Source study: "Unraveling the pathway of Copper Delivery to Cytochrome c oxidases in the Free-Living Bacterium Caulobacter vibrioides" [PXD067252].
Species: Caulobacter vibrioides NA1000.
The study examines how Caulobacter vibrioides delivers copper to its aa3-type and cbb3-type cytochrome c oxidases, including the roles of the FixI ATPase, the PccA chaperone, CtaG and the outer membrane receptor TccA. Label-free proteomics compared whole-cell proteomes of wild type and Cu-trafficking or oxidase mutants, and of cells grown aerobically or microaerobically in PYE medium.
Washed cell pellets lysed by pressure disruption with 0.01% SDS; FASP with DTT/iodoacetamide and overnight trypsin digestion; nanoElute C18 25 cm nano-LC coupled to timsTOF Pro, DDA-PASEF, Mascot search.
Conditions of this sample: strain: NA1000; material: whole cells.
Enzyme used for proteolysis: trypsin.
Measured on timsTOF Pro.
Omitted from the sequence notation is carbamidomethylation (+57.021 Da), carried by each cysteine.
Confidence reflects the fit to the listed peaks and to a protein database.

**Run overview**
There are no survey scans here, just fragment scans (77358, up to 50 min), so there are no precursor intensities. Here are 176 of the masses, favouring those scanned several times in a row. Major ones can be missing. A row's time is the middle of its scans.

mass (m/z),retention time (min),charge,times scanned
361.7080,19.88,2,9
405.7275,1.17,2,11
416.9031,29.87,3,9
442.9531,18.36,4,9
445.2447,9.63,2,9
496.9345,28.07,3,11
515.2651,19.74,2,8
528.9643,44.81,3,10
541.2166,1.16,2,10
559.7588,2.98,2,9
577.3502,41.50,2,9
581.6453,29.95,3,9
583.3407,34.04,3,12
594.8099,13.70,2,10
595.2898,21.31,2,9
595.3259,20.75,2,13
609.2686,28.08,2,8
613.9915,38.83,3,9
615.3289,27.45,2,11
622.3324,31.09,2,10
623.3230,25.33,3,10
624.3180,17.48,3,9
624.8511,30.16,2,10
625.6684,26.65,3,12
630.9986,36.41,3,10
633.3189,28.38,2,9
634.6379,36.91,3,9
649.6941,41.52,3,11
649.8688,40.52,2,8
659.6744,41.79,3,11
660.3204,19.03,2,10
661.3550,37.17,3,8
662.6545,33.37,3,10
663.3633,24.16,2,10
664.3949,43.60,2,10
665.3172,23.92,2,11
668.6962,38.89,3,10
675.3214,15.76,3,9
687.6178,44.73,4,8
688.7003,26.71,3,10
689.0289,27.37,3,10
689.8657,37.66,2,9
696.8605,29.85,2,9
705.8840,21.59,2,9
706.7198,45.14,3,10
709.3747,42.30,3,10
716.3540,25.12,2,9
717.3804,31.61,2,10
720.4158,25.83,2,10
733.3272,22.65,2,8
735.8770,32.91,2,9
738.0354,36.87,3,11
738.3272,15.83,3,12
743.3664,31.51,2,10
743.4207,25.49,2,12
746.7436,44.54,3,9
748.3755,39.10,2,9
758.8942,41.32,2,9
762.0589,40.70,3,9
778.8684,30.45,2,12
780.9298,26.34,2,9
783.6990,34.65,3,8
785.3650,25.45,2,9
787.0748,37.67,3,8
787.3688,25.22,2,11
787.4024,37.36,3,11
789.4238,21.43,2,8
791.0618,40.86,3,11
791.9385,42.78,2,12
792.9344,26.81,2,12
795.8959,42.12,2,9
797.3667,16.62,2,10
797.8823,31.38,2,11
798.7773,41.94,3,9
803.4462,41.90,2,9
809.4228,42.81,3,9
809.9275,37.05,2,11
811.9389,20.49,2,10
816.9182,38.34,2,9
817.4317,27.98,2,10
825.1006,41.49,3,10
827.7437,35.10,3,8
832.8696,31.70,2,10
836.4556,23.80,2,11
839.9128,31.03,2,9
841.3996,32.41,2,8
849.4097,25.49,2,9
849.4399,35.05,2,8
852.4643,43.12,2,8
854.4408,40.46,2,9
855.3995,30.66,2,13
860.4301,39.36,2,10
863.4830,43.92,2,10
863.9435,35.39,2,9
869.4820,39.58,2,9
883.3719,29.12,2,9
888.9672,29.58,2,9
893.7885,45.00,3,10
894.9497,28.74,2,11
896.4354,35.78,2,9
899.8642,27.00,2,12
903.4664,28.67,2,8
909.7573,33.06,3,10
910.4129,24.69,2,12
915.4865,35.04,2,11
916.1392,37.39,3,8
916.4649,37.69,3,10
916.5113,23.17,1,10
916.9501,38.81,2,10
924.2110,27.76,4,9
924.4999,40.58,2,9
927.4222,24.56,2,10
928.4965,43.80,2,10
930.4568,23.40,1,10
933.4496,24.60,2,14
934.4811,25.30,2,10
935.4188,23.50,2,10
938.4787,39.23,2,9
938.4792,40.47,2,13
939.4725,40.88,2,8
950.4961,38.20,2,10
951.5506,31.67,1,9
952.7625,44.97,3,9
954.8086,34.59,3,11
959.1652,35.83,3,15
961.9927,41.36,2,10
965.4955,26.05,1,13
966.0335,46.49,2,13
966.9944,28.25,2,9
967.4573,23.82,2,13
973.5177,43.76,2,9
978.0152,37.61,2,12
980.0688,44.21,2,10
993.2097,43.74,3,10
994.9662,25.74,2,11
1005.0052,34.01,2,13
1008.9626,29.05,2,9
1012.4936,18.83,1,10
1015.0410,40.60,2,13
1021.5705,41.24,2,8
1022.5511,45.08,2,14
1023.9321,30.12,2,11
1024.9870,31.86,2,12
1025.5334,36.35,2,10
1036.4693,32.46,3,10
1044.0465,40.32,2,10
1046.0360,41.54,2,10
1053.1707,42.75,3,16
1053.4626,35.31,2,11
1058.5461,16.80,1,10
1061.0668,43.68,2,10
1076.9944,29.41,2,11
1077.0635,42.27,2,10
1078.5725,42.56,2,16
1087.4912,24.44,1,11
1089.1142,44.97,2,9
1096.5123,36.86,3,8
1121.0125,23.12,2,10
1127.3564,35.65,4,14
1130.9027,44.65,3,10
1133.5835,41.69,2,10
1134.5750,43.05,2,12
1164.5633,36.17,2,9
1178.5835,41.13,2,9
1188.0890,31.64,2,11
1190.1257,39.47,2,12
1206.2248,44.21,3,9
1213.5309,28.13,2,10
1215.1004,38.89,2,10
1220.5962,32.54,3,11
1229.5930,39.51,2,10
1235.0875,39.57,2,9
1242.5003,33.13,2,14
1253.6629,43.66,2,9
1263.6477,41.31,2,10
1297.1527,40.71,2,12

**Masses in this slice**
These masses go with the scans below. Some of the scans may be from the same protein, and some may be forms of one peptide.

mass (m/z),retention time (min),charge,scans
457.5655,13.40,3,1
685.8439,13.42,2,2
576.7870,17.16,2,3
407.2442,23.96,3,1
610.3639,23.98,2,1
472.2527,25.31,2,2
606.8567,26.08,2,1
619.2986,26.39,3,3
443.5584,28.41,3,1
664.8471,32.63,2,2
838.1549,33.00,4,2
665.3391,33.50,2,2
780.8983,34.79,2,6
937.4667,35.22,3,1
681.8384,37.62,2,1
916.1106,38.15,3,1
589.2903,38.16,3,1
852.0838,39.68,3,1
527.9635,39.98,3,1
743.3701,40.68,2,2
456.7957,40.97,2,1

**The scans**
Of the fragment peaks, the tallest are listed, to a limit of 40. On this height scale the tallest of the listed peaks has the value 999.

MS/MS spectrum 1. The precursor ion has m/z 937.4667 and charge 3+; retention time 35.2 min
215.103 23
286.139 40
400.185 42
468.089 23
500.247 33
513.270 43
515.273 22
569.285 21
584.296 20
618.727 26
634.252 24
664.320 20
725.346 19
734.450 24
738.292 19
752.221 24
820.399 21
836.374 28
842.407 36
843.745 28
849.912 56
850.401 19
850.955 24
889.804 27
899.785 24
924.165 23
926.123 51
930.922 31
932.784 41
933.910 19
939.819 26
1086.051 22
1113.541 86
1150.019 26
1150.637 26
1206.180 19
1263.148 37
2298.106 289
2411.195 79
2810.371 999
Ions assigned: y14^2 at 849.912, y21 at 2298.106, y22 +I at 2411.195, y23^2 +N at 1263.148, b2 +DV at 215.103, b3 +A at 286.139, b4 +N at 400.185, b5 +I at 513.270, b6 +A at 584.296, b8-NH3 at 725.346, p at 2810.371
Ranked matches: {"DVANIAGTGVVDQDFRDRNELSYGAK": "toss-up, 60%"}
From: Beta-barrel porin type 2 (CCNA_00162, A0A0H3C3X1), if the peptide is right

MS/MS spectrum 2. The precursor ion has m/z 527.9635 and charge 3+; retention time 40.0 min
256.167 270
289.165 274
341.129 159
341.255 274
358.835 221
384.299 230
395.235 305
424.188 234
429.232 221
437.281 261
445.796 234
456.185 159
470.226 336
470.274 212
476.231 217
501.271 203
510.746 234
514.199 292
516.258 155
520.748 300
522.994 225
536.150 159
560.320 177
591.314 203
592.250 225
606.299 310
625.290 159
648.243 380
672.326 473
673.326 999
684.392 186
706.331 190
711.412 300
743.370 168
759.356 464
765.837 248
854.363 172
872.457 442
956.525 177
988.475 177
Ions assigned: y4 at 470.274, y6 +SD at 672.326, y7 +S at 759.356, y8 +L at 872.457, b3 +LAA at 256.167
Ranked matches: {"LAAILLDLSSDSHVK": "very likely, 90%"}
From: Ferritin-like domain protein (CCNA_01806, A0A0H3CAC8)

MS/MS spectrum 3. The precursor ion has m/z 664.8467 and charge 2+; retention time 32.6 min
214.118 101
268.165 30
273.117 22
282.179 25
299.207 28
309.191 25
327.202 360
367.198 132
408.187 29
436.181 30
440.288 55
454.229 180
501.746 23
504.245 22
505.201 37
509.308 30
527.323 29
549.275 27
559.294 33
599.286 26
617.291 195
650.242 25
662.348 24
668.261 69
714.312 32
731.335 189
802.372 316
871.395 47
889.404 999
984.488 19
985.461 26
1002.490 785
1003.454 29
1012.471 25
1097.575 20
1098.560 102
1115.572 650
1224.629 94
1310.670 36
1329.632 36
Ions assigned: y3 +YGK at 367.198, y4 +S at 454.229, y5 +Y at 617.291, y6 +N at 731.335, y7 +A at 802.372, y8 +S at 889.404, y9 +L at 1002.490, y9^2 at 501.746, y10 +L at 1115.572, b2 +NV at 214.118, b3 +L at 327.202, b4 +L at 440.288, b5 +S at 527.323, y5-H2O at 599.286, y6-NH3 at 714.312, y8-H2O at 871.395, y9-NH3 at 985.461, b3-H2O at 309.191, b5-H2O at 509.308, a3 at 299.207, internal-SAN at 273.117, internal-SANY at 436.181
Ranked matches: {"NVLLSANYSYGK": "near certain, 99%"}
From: Beta-barrel porin type 2 (CCNA_00162, A0A0H3C3X1)

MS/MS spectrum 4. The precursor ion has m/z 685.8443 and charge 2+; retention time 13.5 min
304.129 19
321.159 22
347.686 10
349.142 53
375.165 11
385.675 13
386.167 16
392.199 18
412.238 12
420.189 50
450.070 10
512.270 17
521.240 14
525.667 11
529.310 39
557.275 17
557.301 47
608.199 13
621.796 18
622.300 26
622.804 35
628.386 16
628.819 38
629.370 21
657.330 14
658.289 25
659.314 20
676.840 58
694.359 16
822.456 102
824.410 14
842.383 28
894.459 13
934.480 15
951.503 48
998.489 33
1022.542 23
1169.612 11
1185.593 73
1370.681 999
Ions assigned: y4 at 529.310, y5 +V at 628.386, y7 +HG at 822.456, y8 +E at 951.503, y9 +A at 1022.542, y10 +Y at 1185.593, y11^2 +A at 628.819, y12^2 +G at 657.330, b5 at 420.189, b9 at 842.383, b10 +R at 998.489, y8-NH3 at 934.480, p-H2O^2 at 676.840, p at 1370.681
Ranked matches: {"GGAYAEHGVRPEK": "near certain, 99%"}
From: Homoserine O-acetyltransferase (metXA, B8GZZ0)

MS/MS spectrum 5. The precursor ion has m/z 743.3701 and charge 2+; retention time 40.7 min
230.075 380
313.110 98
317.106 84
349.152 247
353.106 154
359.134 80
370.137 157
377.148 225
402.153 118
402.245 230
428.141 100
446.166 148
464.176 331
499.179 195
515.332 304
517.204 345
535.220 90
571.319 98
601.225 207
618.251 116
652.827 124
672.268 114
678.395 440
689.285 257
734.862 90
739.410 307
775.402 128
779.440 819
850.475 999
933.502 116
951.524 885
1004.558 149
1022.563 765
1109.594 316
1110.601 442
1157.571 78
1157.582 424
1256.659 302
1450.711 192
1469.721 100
Ions assigned: y3 +LNR at 402.245, y4 +L at 515.332, y5 +Y at 678.395, y6 +T at 779.440, y7 +A at 850.475, y8 +T at 951.524, y9 +A at 1022.563, y10 +S at 1109.594, y11 +F at 1256.659, b2 +N(+0.98)N at 230.075, b3 +F at 377.148, b4 +S at 464.176, b5 +A at 535.220, y8-H2O at 933.502, y9-H2O at 1004.558, b3-H2O at 359.134, b4-H2O at 446.166, b5-H2O at 517.204, b6-H2O at 618.251, b7-H2O at 689.285, a3 at 349.152, p-NH3^2 at 734.862
Ranked matches: {"N(+0.98)NFSATATYLLNR": "very likely, 85%", "NN(+0.98)FSATATYLLNR": "long shot, 15%"}
The site of the modification is ambiguous.
From: Beta-barrel porin type 2 (CCNA_00162, A0A0H3C3X1)

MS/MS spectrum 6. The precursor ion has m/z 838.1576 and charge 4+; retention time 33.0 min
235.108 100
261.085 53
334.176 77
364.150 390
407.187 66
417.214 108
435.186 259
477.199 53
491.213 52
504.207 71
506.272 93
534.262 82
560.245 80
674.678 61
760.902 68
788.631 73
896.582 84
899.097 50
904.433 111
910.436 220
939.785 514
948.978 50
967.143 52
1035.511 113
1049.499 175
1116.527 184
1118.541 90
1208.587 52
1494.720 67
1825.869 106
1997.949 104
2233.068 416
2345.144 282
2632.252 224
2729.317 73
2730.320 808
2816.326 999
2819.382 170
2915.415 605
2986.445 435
Ions assigned: y16 at 1825.869, y18 +TA at 1997.949, y20^2 +YA at 1116.527, y21 +I at 2345.144, y22^2 +A at 1208.587, y24 +DT at 2632.252, y25 +P at 2729.317, y25^3 at 910.436, y26 +S at 2816.326, y27 +V at 2915.415, y28 +A at 2986.445, b3 +AEY at 364.150, b4 +A at 435.186, b5 +V at 534.262, b11 at 1118.541, internal-YA at 235.108, internal-YAV at 334.176
Ranked matches: {"AEYAVSPDTAIYATATGNKKDYDTNVATQDR": "very likely, 90%"}
From: Beta-barrel porin type 2 (CCNA_00162, A0A0H3C3X1)

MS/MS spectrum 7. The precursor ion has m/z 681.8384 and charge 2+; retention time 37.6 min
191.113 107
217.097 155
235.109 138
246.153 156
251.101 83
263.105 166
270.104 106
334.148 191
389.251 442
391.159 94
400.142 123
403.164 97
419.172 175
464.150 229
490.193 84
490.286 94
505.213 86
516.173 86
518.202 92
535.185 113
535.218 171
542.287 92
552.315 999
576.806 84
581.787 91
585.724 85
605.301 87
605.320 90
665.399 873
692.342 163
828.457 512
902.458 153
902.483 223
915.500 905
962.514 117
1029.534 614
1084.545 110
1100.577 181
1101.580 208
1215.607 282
Ions assigned: y3 +ITR at 389.251, y4 +Y at 552.315, y5 +L at 665.399, y6 +Y at 828.457, y7 +S at 915.500, y8 +N at 1029.534, y9 +A at 1100.577, y10 +D at 1215.607, b2 +FD at 263.105, b5 +ANS at 535.218, y9-NH3^2 at 542.287, a2 at 235.109, y9 isotope at 1101.580
Ranked matches: {"FDANSYLYITR": "near certain, 99%"}
From: Homoserine O-acetyltransferase (metXA, B8GZZ0)

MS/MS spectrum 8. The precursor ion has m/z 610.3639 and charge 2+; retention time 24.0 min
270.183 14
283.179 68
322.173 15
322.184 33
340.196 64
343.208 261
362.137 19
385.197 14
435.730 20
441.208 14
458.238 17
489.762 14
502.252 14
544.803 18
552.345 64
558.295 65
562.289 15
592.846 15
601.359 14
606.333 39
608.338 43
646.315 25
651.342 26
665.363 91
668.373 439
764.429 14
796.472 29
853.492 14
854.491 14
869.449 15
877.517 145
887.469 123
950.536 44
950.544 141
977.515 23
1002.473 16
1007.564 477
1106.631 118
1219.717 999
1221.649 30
Ions assigned: y3 +PAR at 343.208, y4 +D at 458.238, y6 +PL at 668.373, y7 +K at 796.472, y8 +G at 853.492, y9 +P at 950.544, y10 +G at 1007.564, y11 +V at 1106.631, b3 +LVG at 270.183, b6 +PGK at 552.345, b9 +PLD at 877.517, y4-NH3 at 441.208, y6-NH3 at 651.342, p-H2O^2 at 601.359, p at 1219.717, internal-PGK at 283.179, internal-GPGK at 340.196, internal-PGKPLD at 608.338, y8 isotope at 854.491
Ranked matches: {"LVGPGKPLDPAR": "near certain, 99%"}
From: Homoserine O-acetyltransferase (metXA, B8GZZ0)

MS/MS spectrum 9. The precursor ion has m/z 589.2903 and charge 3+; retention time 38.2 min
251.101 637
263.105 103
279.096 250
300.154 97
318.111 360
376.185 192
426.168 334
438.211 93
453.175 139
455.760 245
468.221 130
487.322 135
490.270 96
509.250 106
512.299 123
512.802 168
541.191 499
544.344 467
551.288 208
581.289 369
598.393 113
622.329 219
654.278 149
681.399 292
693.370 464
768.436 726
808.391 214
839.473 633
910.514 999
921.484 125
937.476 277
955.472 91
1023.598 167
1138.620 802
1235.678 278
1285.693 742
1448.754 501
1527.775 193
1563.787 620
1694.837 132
Ions assigned: y5 at 487.322, y6 +G at 544.344, y7 +H at 681.399, y8 +S at 768.436, y9 +A at 839.473, y10 +A at 910.514, y10^2 at 455.760, y11 +I at 1023.598, y11^2 at 512.299, y12 +D at 1138.620, y13 +F at 1285.693, y14 +Y at 1448.754, y15 +D at 1563.787, y16 +M at 1694.837, b3 +AMD at 318.111, internal-DY-CO at 251.101, internal-FD at 263.105, internal-DY at 279.096, internal-DIA at 300.154, internal-FDI at 376.185, internal-DYF at 426.168, internal-DYFD at 541.191
Ranked matches: {"AMDYFDIAASHGGVLAK": "near certain, 99%"}
From: Homoserine O-acetyltransferase (metXA, B8GZZ0)

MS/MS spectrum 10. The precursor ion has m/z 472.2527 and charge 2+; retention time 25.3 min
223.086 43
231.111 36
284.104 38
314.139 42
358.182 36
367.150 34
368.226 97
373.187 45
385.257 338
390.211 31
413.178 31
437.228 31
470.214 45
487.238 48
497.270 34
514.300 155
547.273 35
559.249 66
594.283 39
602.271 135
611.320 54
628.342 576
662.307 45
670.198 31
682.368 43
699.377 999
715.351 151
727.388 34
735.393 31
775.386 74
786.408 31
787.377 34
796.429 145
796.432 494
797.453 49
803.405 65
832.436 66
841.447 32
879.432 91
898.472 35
Ions assigned: y3 +PLR at 385.257, y4 +E at 514.300, y5 +N at 628.342, y6 +A at 699.377, y7 +P at 796.432, b5 at 559.249, y3-NH3 at 368.226, y4-NH3 at 497.270, y5-NH3 at 611.320, y7-NH3^2 at 390.211, b4-NH3 at 413.178
Ranked matches: {"FPANEPLR": "near certain, 99%"}
From: Homoserine O-acetyltransferase (metXA, B8GZZ0)

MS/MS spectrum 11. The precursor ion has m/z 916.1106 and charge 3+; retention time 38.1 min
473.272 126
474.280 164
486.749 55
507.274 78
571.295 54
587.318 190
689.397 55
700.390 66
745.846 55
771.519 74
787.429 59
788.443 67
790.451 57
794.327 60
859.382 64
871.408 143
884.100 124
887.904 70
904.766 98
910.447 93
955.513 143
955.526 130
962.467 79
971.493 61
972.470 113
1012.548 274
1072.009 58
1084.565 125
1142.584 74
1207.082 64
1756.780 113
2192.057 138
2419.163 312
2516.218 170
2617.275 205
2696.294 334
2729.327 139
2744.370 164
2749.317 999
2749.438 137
Ions assigned: y5 at 473.272, y6 +N at 587.318, y7 +I at 700.390, y8 +S at 787.429, y10 +PA at 955.526, y11 +G at 1012.548, b8 at 971.493, b9 +I at 1084.565, b10^2 +G at 571.295, b16-NH3^2 at 859.382, b17-NH3^2 at 887.904, b21-NH3^2 at 1072.009, p-NH3^3 at 910.447
Ranked matches: {"HFIICSNVIGGCMGSTGPASINPATGK": "very likely, 90%"}
From: Homoserine O-acetyltransferase (metXA, B8GZZ0)

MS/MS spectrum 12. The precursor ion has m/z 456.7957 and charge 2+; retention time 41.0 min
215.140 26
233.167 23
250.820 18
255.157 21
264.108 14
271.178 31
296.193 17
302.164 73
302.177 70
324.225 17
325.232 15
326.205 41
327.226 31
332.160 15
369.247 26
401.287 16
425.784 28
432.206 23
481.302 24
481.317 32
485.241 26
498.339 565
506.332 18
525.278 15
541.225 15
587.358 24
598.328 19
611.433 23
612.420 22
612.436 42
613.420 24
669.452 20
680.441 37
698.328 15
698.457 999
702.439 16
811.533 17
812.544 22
Ions assigned: y3 +LLR at 401.287, y4 +P at 498.339, y5 +I at 611.433, y6 +S at 698.457, y7 +L at 811.533, b2 +TL at 215.140, b3 +S at 302.177, y2-NH3 at 271.178, y4-NH3 at 481.317, y6-H2O at 680.441
Ranked matches: {"TLSIPLLR": "near certain, 99%"}
From: Ferritin-like domain protein (CCNA_01806, A0A0H3CAC8)

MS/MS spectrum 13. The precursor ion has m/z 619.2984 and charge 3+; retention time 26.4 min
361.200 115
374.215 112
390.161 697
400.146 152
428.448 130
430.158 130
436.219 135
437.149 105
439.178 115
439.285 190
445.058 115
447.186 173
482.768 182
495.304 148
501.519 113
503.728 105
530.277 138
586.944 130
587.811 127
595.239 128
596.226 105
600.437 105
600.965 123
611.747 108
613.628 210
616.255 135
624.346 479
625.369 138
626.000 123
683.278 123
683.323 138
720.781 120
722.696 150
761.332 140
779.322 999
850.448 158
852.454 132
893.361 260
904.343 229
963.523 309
Ions assigned: none made
Ranked matches: unidentified

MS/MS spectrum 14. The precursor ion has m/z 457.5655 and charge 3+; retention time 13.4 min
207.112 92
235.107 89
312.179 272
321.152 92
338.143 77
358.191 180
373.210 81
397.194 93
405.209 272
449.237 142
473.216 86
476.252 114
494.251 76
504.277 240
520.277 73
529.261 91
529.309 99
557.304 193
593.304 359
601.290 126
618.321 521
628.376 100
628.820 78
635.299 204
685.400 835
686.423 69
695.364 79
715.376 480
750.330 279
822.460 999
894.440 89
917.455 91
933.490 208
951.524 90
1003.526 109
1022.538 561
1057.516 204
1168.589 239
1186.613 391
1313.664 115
The same neutral mass as scan 4, in a different charge state and at about the same time. Shared peaks include that scan's y4, y5, y7, y9 and y11^2.
Ions assigned: y3 +PEK at 373.210, y4 +R at 529.309, y5 +V at 628.376, y6 +G at 685.400, y7 +H at 822.460, y8^2 +E at 476.252, y9 +A at 1022.538, y10^2 +Y at 593.304, y11^2 +A at 628.820, y12 +G at 1313.664, y8-H2O at 933.490, y10-NH3 at 1168.589, internal-AY-CO at 207.112, internal-AY at 235.107
Ranked matches: {"GGAYAEHGVRPEK": "near certain, 99%"}
From: Homoserine O-acetyltransferase (metXA, B8GZZ0)

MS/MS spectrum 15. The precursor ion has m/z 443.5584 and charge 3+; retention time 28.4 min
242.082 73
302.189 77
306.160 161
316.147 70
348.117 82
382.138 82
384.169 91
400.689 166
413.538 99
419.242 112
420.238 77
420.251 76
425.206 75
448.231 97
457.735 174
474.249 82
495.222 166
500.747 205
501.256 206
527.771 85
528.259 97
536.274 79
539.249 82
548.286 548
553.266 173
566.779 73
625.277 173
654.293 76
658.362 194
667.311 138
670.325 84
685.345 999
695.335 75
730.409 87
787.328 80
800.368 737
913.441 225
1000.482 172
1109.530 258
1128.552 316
Ions assigned: y2 +MR at 306.160, y3 +L at 419.242, y4 +E at 548.286, y5 +H at 685.345, y6 +D at 800.368, y6^2 at 400.689, y7 +I at 913.441, y8 +S at 1000.482, y8^2 at 500.747, y9^2 +A at 536.274, y10 +G at 1128.552, y7-H2O^2 at 448.231, internal-DHE at 382.138, internal-IDHE at 495.222
Ranked matches: {"TVGASIDHELMR": "near certain, 99%"}
From: Beta-barrel porin type 2 (CCNA_00162, A0A0H3C3X1)

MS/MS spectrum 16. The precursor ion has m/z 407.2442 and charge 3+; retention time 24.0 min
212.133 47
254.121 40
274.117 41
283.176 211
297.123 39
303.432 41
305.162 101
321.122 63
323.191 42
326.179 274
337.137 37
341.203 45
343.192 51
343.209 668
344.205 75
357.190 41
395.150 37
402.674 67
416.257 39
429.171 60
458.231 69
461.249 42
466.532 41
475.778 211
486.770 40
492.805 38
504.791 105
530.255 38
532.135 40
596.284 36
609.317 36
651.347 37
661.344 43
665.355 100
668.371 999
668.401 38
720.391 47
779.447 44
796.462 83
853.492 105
The same neutral mass as scan 8, in a different charge state and at about the same time. The peaks in common include that scan's y3, y4, y6, y7 and y8.
Ions assigned: y3 +PAR at 343.209, y4 +D at 458.231, y6 +PL at 668.371, y7 +K at 796.462, y8 +G at 853.492, y9^2 +P at 475.778, y3-NH3 at 326.179, y6-NH3 at 651.347, y7-NH3 at 779.447, internal-PGK at 283.176
Ranked matches: {"LVGPGKPLDPAR": "near certain, 99%"}
From: Homoserine O-acetyltransferase (metXA, B8GZZ0)

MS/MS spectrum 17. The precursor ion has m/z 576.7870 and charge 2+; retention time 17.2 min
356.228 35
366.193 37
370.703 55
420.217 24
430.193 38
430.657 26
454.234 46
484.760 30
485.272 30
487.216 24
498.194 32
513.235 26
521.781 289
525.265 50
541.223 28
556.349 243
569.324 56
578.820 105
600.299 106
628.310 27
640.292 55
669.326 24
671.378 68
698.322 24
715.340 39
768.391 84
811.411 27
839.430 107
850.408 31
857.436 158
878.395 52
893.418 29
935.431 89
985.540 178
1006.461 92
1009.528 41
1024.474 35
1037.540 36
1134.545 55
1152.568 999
Ions assigned: y5 at 525.265, y9 at 1037.540, b5 at 628.310, b6 +S at 715.340, b7 +Y at 878.395, b8 +G at 935.431, b9 +A at 1006.461, b4-NH3 at 498.194, b6-NH3 at 698.322, a7 at 850.408, p at 1152.568
Ranked matches: {"DRNELSYGAK": "very likely, 90%"}
From: Beta-barrel porin type 2 (CCNA_00162, A0A0H3C3X1)

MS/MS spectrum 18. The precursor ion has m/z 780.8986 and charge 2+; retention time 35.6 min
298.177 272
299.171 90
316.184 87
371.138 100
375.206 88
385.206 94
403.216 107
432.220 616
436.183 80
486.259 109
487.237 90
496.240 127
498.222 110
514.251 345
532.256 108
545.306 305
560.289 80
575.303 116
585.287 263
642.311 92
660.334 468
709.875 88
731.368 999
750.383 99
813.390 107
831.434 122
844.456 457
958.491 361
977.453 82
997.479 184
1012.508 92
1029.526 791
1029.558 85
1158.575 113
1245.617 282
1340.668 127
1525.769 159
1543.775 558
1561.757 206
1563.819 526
Ions assigned: y4 at 432.220, y5 +L at 545.306, y6 +D at 660.334, y7 +A at 731.368, y8 +L at 844.456, y9 +N at 958.491, y10 +A at 1029.526, y11 +E at 1158.575, y12 +S at 1245.617, b3 +TTL at 316.184, b4 +S at 403.216, b5 +E at 532.256, y6-H2O at 642.311, y10-NH3 at 1012.508, y13-H2O at 1340.668, b3-H2O at 298.177, b4-H2O at 385.206, b5-H2O at 514.251, b6-H2O at 585.287, b8-NH3 at 813.390, internal-ANL at 299.171
Ranked matches: {"TTLSEANLADLGAER": "near certain, 99%"}
From: Ferritin-like domain protein (CCNA_01806, A0A0H3CAC8)

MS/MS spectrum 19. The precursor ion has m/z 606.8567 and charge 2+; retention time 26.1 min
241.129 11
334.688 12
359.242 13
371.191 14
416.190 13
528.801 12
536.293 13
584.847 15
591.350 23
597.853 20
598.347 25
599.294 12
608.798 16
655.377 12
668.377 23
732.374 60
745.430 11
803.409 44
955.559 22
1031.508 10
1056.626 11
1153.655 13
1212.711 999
Ions assigned: y3 +IAR at 359.242, y7 at 745.430, y9 +PL at 955.559, y10^2 +T at 528.801, b2-NH3 at 241.129, p-H2O^2 at 597.853, p-NH3^2 at 598.347, p at 1212.711
Ranked matches: {"RTPLVSAEIAR": "very likely, 90%"}
From: Ferritin-like domain protein (CCNA_01806, A0A0H3CAC8)

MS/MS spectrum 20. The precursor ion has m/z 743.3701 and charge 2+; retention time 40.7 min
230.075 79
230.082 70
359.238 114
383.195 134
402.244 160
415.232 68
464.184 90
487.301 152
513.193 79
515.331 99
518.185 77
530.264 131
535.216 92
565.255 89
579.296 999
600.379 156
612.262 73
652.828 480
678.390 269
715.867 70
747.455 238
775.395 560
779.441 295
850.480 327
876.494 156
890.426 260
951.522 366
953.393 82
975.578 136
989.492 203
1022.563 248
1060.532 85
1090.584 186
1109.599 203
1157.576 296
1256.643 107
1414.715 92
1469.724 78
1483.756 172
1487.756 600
The same precursor as scan 5 and at about the same time. A modification may sit on another residue here, which would move the fragments between the two sites. Shared peaks include that scan's y4, y5, y6, y7, y8, y9, y10 and y11.
Ions assigned: y3 +LNR at 402.244, y4 +L at 515.331, y5 +Y at 678.390, y6 +T at 779.441, y7 +A at 850.480, y8 +T at 951.522, y9 +A at 1022.563, y10 +S at 1109.599, y11 +F at 1256.643, b2 +NN(+0.98) at 230.075, b4 +FS at 464.184, b5 +A at 535.216, b5-NH3 at 518.185, b9-H2O at 953.393
Ranked matches: {"NN(+0.98)FSATATYLLNR": "likely, 80%", "N(+0.98)NFSATATYLLNR": "long shot, 15%"}
The site of the modification is ambiguous.
From: Beta-barrel porin type 2 (CCNA_00162, A0A0H3C3X1)

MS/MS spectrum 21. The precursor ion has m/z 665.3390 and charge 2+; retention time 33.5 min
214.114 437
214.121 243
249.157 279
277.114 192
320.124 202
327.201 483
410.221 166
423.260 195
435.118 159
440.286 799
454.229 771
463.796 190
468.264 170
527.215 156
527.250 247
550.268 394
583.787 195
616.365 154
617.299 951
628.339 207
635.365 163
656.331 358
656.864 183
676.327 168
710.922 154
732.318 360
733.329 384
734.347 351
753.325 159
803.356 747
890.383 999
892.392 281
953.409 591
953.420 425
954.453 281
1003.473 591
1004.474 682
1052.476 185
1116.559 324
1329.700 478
Against scan 3, the neutral mass is about 0.98 Da heavier. Shared peaks include that scan's b2, b3, b4, y4 and y5. Shifted by that mass: scan 3's y6 to 732.318, y7 to 803.356, y8 to 890.383, y9 to 1003.473, y10 to 1116.559.
Ions assigned: y4 at 454.229, y5 +Y at 617.299, y6 +N(+0.98) at 732.318, y7 +A at 803.356, y8 +S at 890.383, y9 +L at 1003.473, y10 +L at 1116.559, b2 +NV at 214.121, b3 +L at 327.201, b4 +L at 440.286, y10-NH3^2 at 550.268, b4-NH3 at 423.260, p-H2O^2 at 656.331, y9 isotope at 1004.474
Ranked matches: {"NVLLSAN(+0.98)YSYGK": "near certain, 99%"}
From: Beta-barrel porin type 2 (CCNA_00162, A0A0H3C3X1)

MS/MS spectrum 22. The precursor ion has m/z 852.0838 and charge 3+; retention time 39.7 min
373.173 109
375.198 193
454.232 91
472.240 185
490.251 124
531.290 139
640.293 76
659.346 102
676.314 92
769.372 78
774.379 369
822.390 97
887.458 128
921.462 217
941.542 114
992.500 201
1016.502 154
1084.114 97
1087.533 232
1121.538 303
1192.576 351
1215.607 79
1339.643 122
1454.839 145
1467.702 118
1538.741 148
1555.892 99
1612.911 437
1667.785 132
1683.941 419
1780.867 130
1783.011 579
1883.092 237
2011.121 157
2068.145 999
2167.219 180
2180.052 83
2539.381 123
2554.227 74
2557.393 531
Ions assigned: y3 +AER at 375.198, y5 +GV at 531.290, y6 +Q at 659.346, y7 +D at 774.379, y8 +L at 887.458, y9 +E at 1016.502, y10 +A at 1087.533, y11 +Q at 1215.607, b8 at 822.390, b9 +V at 921.462, b10 +A at 992.500, b11 +E at 1121.538, b12 +A at 1192.576, b13 +F at 1339.643, b14 +Q at 1467.702, b15 +A at 1538.741, b16 +E at 1667.785, b17 +L at 1780.867, b21 at 2180.052, p at 2554.227
Ranked matches: {"LTAHCAPAVAEAFQAELDQGVAER": "near certain, 99%"}
From: Ribonuclease, CafA family (CCNA_02426, A0A0H3C9R2)

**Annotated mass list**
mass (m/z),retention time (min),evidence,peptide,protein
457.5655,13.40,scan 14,GGAYAEHGVRPEK,metXA
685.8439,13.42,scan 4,GGAYAEHGVRPEK,metXA
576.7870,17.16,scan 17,DRNELSYGAK,Beta-barrel porin type 2 (A0A0H3C3X1)
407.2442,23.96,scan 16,LVGPGKPLDPAR,metXA
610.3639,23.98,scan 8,LVGPGKPLDPAR,metXA
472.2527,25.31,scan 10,FPANEPLR,metXA
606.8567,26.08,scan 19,RTPLVSAEIAR,Ferritin-like domain protein (A0A0H3CAC8)
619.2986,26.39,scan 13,unlabelled,-
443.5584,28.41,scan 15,TVGASIDHELMR,Beta-barrel porin type 2 (A0A0H3C3X1)
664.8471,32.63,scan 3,NVLLSANYSYGK,Beta-barrel porin type 2 (A0A0H3C3X1)
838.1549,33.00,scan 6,AEYAVSPDTAIYATATGNKKDYDTNVATQDR,Beta-barrel porin type 2 (A0A0H3C3X1)
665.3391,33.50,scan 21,NVLLSAN(+0.98)YSYGK,Beta-barrel porin type 2 (A0A0H3C3X1)
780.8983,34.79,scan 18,TTLSEANLADLGAER,Ferritin-like domain protein (A0A0H3CAC8)
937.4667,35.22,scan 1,DVANIAGTGVVDQDFRDRNELSYGAK (uncertain),"Beta-barrel porin type 2 (A0A0H3C3X1), if the peptide is right"
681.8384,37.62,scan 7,FDANSYLYITR,metXA
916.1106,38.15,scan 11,HFIICSNVIGGCMGSTGPASINPATGK,metXA
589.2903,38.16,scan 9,AMDYFDIAASHGGVLAK,metXA
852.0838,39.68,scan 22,LTAHCAPAVAEAFQAELDQGVAER,"Ribonuclease, CafA family (A0A0H3C9R2)"
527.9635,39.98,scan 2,LAAILLDLSSDSHVK,Ferritin-like domain protein (A0A0H3CAC8)
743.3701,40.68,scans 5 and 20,N(+0.98)NFSATATYLLNR (site uncertain),Beta-barrel porin type 2 (A0A0H3C3X1)
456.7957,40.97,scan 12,TLSIPLLR,Ferritin-like domain protein (A0A0H3CAC8)

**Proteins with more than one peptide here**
- Scans 2, 12, 18 and 19: 4 peptides of Ferritin-like domain protein (CCNA_01806, A0A0H3CAC8). These scans cover residues 21-50, 251-261 and 326-333 of its 485 residues.
- Scans 3, 5, 6, 15, 17, 20 and 21: 5 peptides of Beta-barrel porin type 2 (CCNA_00162, A0A0H3C3X1). These scans cover residues 215-255, 337-360 and 373-385 of its 422 residues. Scan 1 may belong here too.
- Scans 4, 7, 8, 9, 10, 11, 14 and 16: 6 peptides of Homoserine O-acetyltransferase (metXA, B8GZZ0). These scans cover residues 17-24, 80-118, 207-219 and 276-303 of its 382 residues.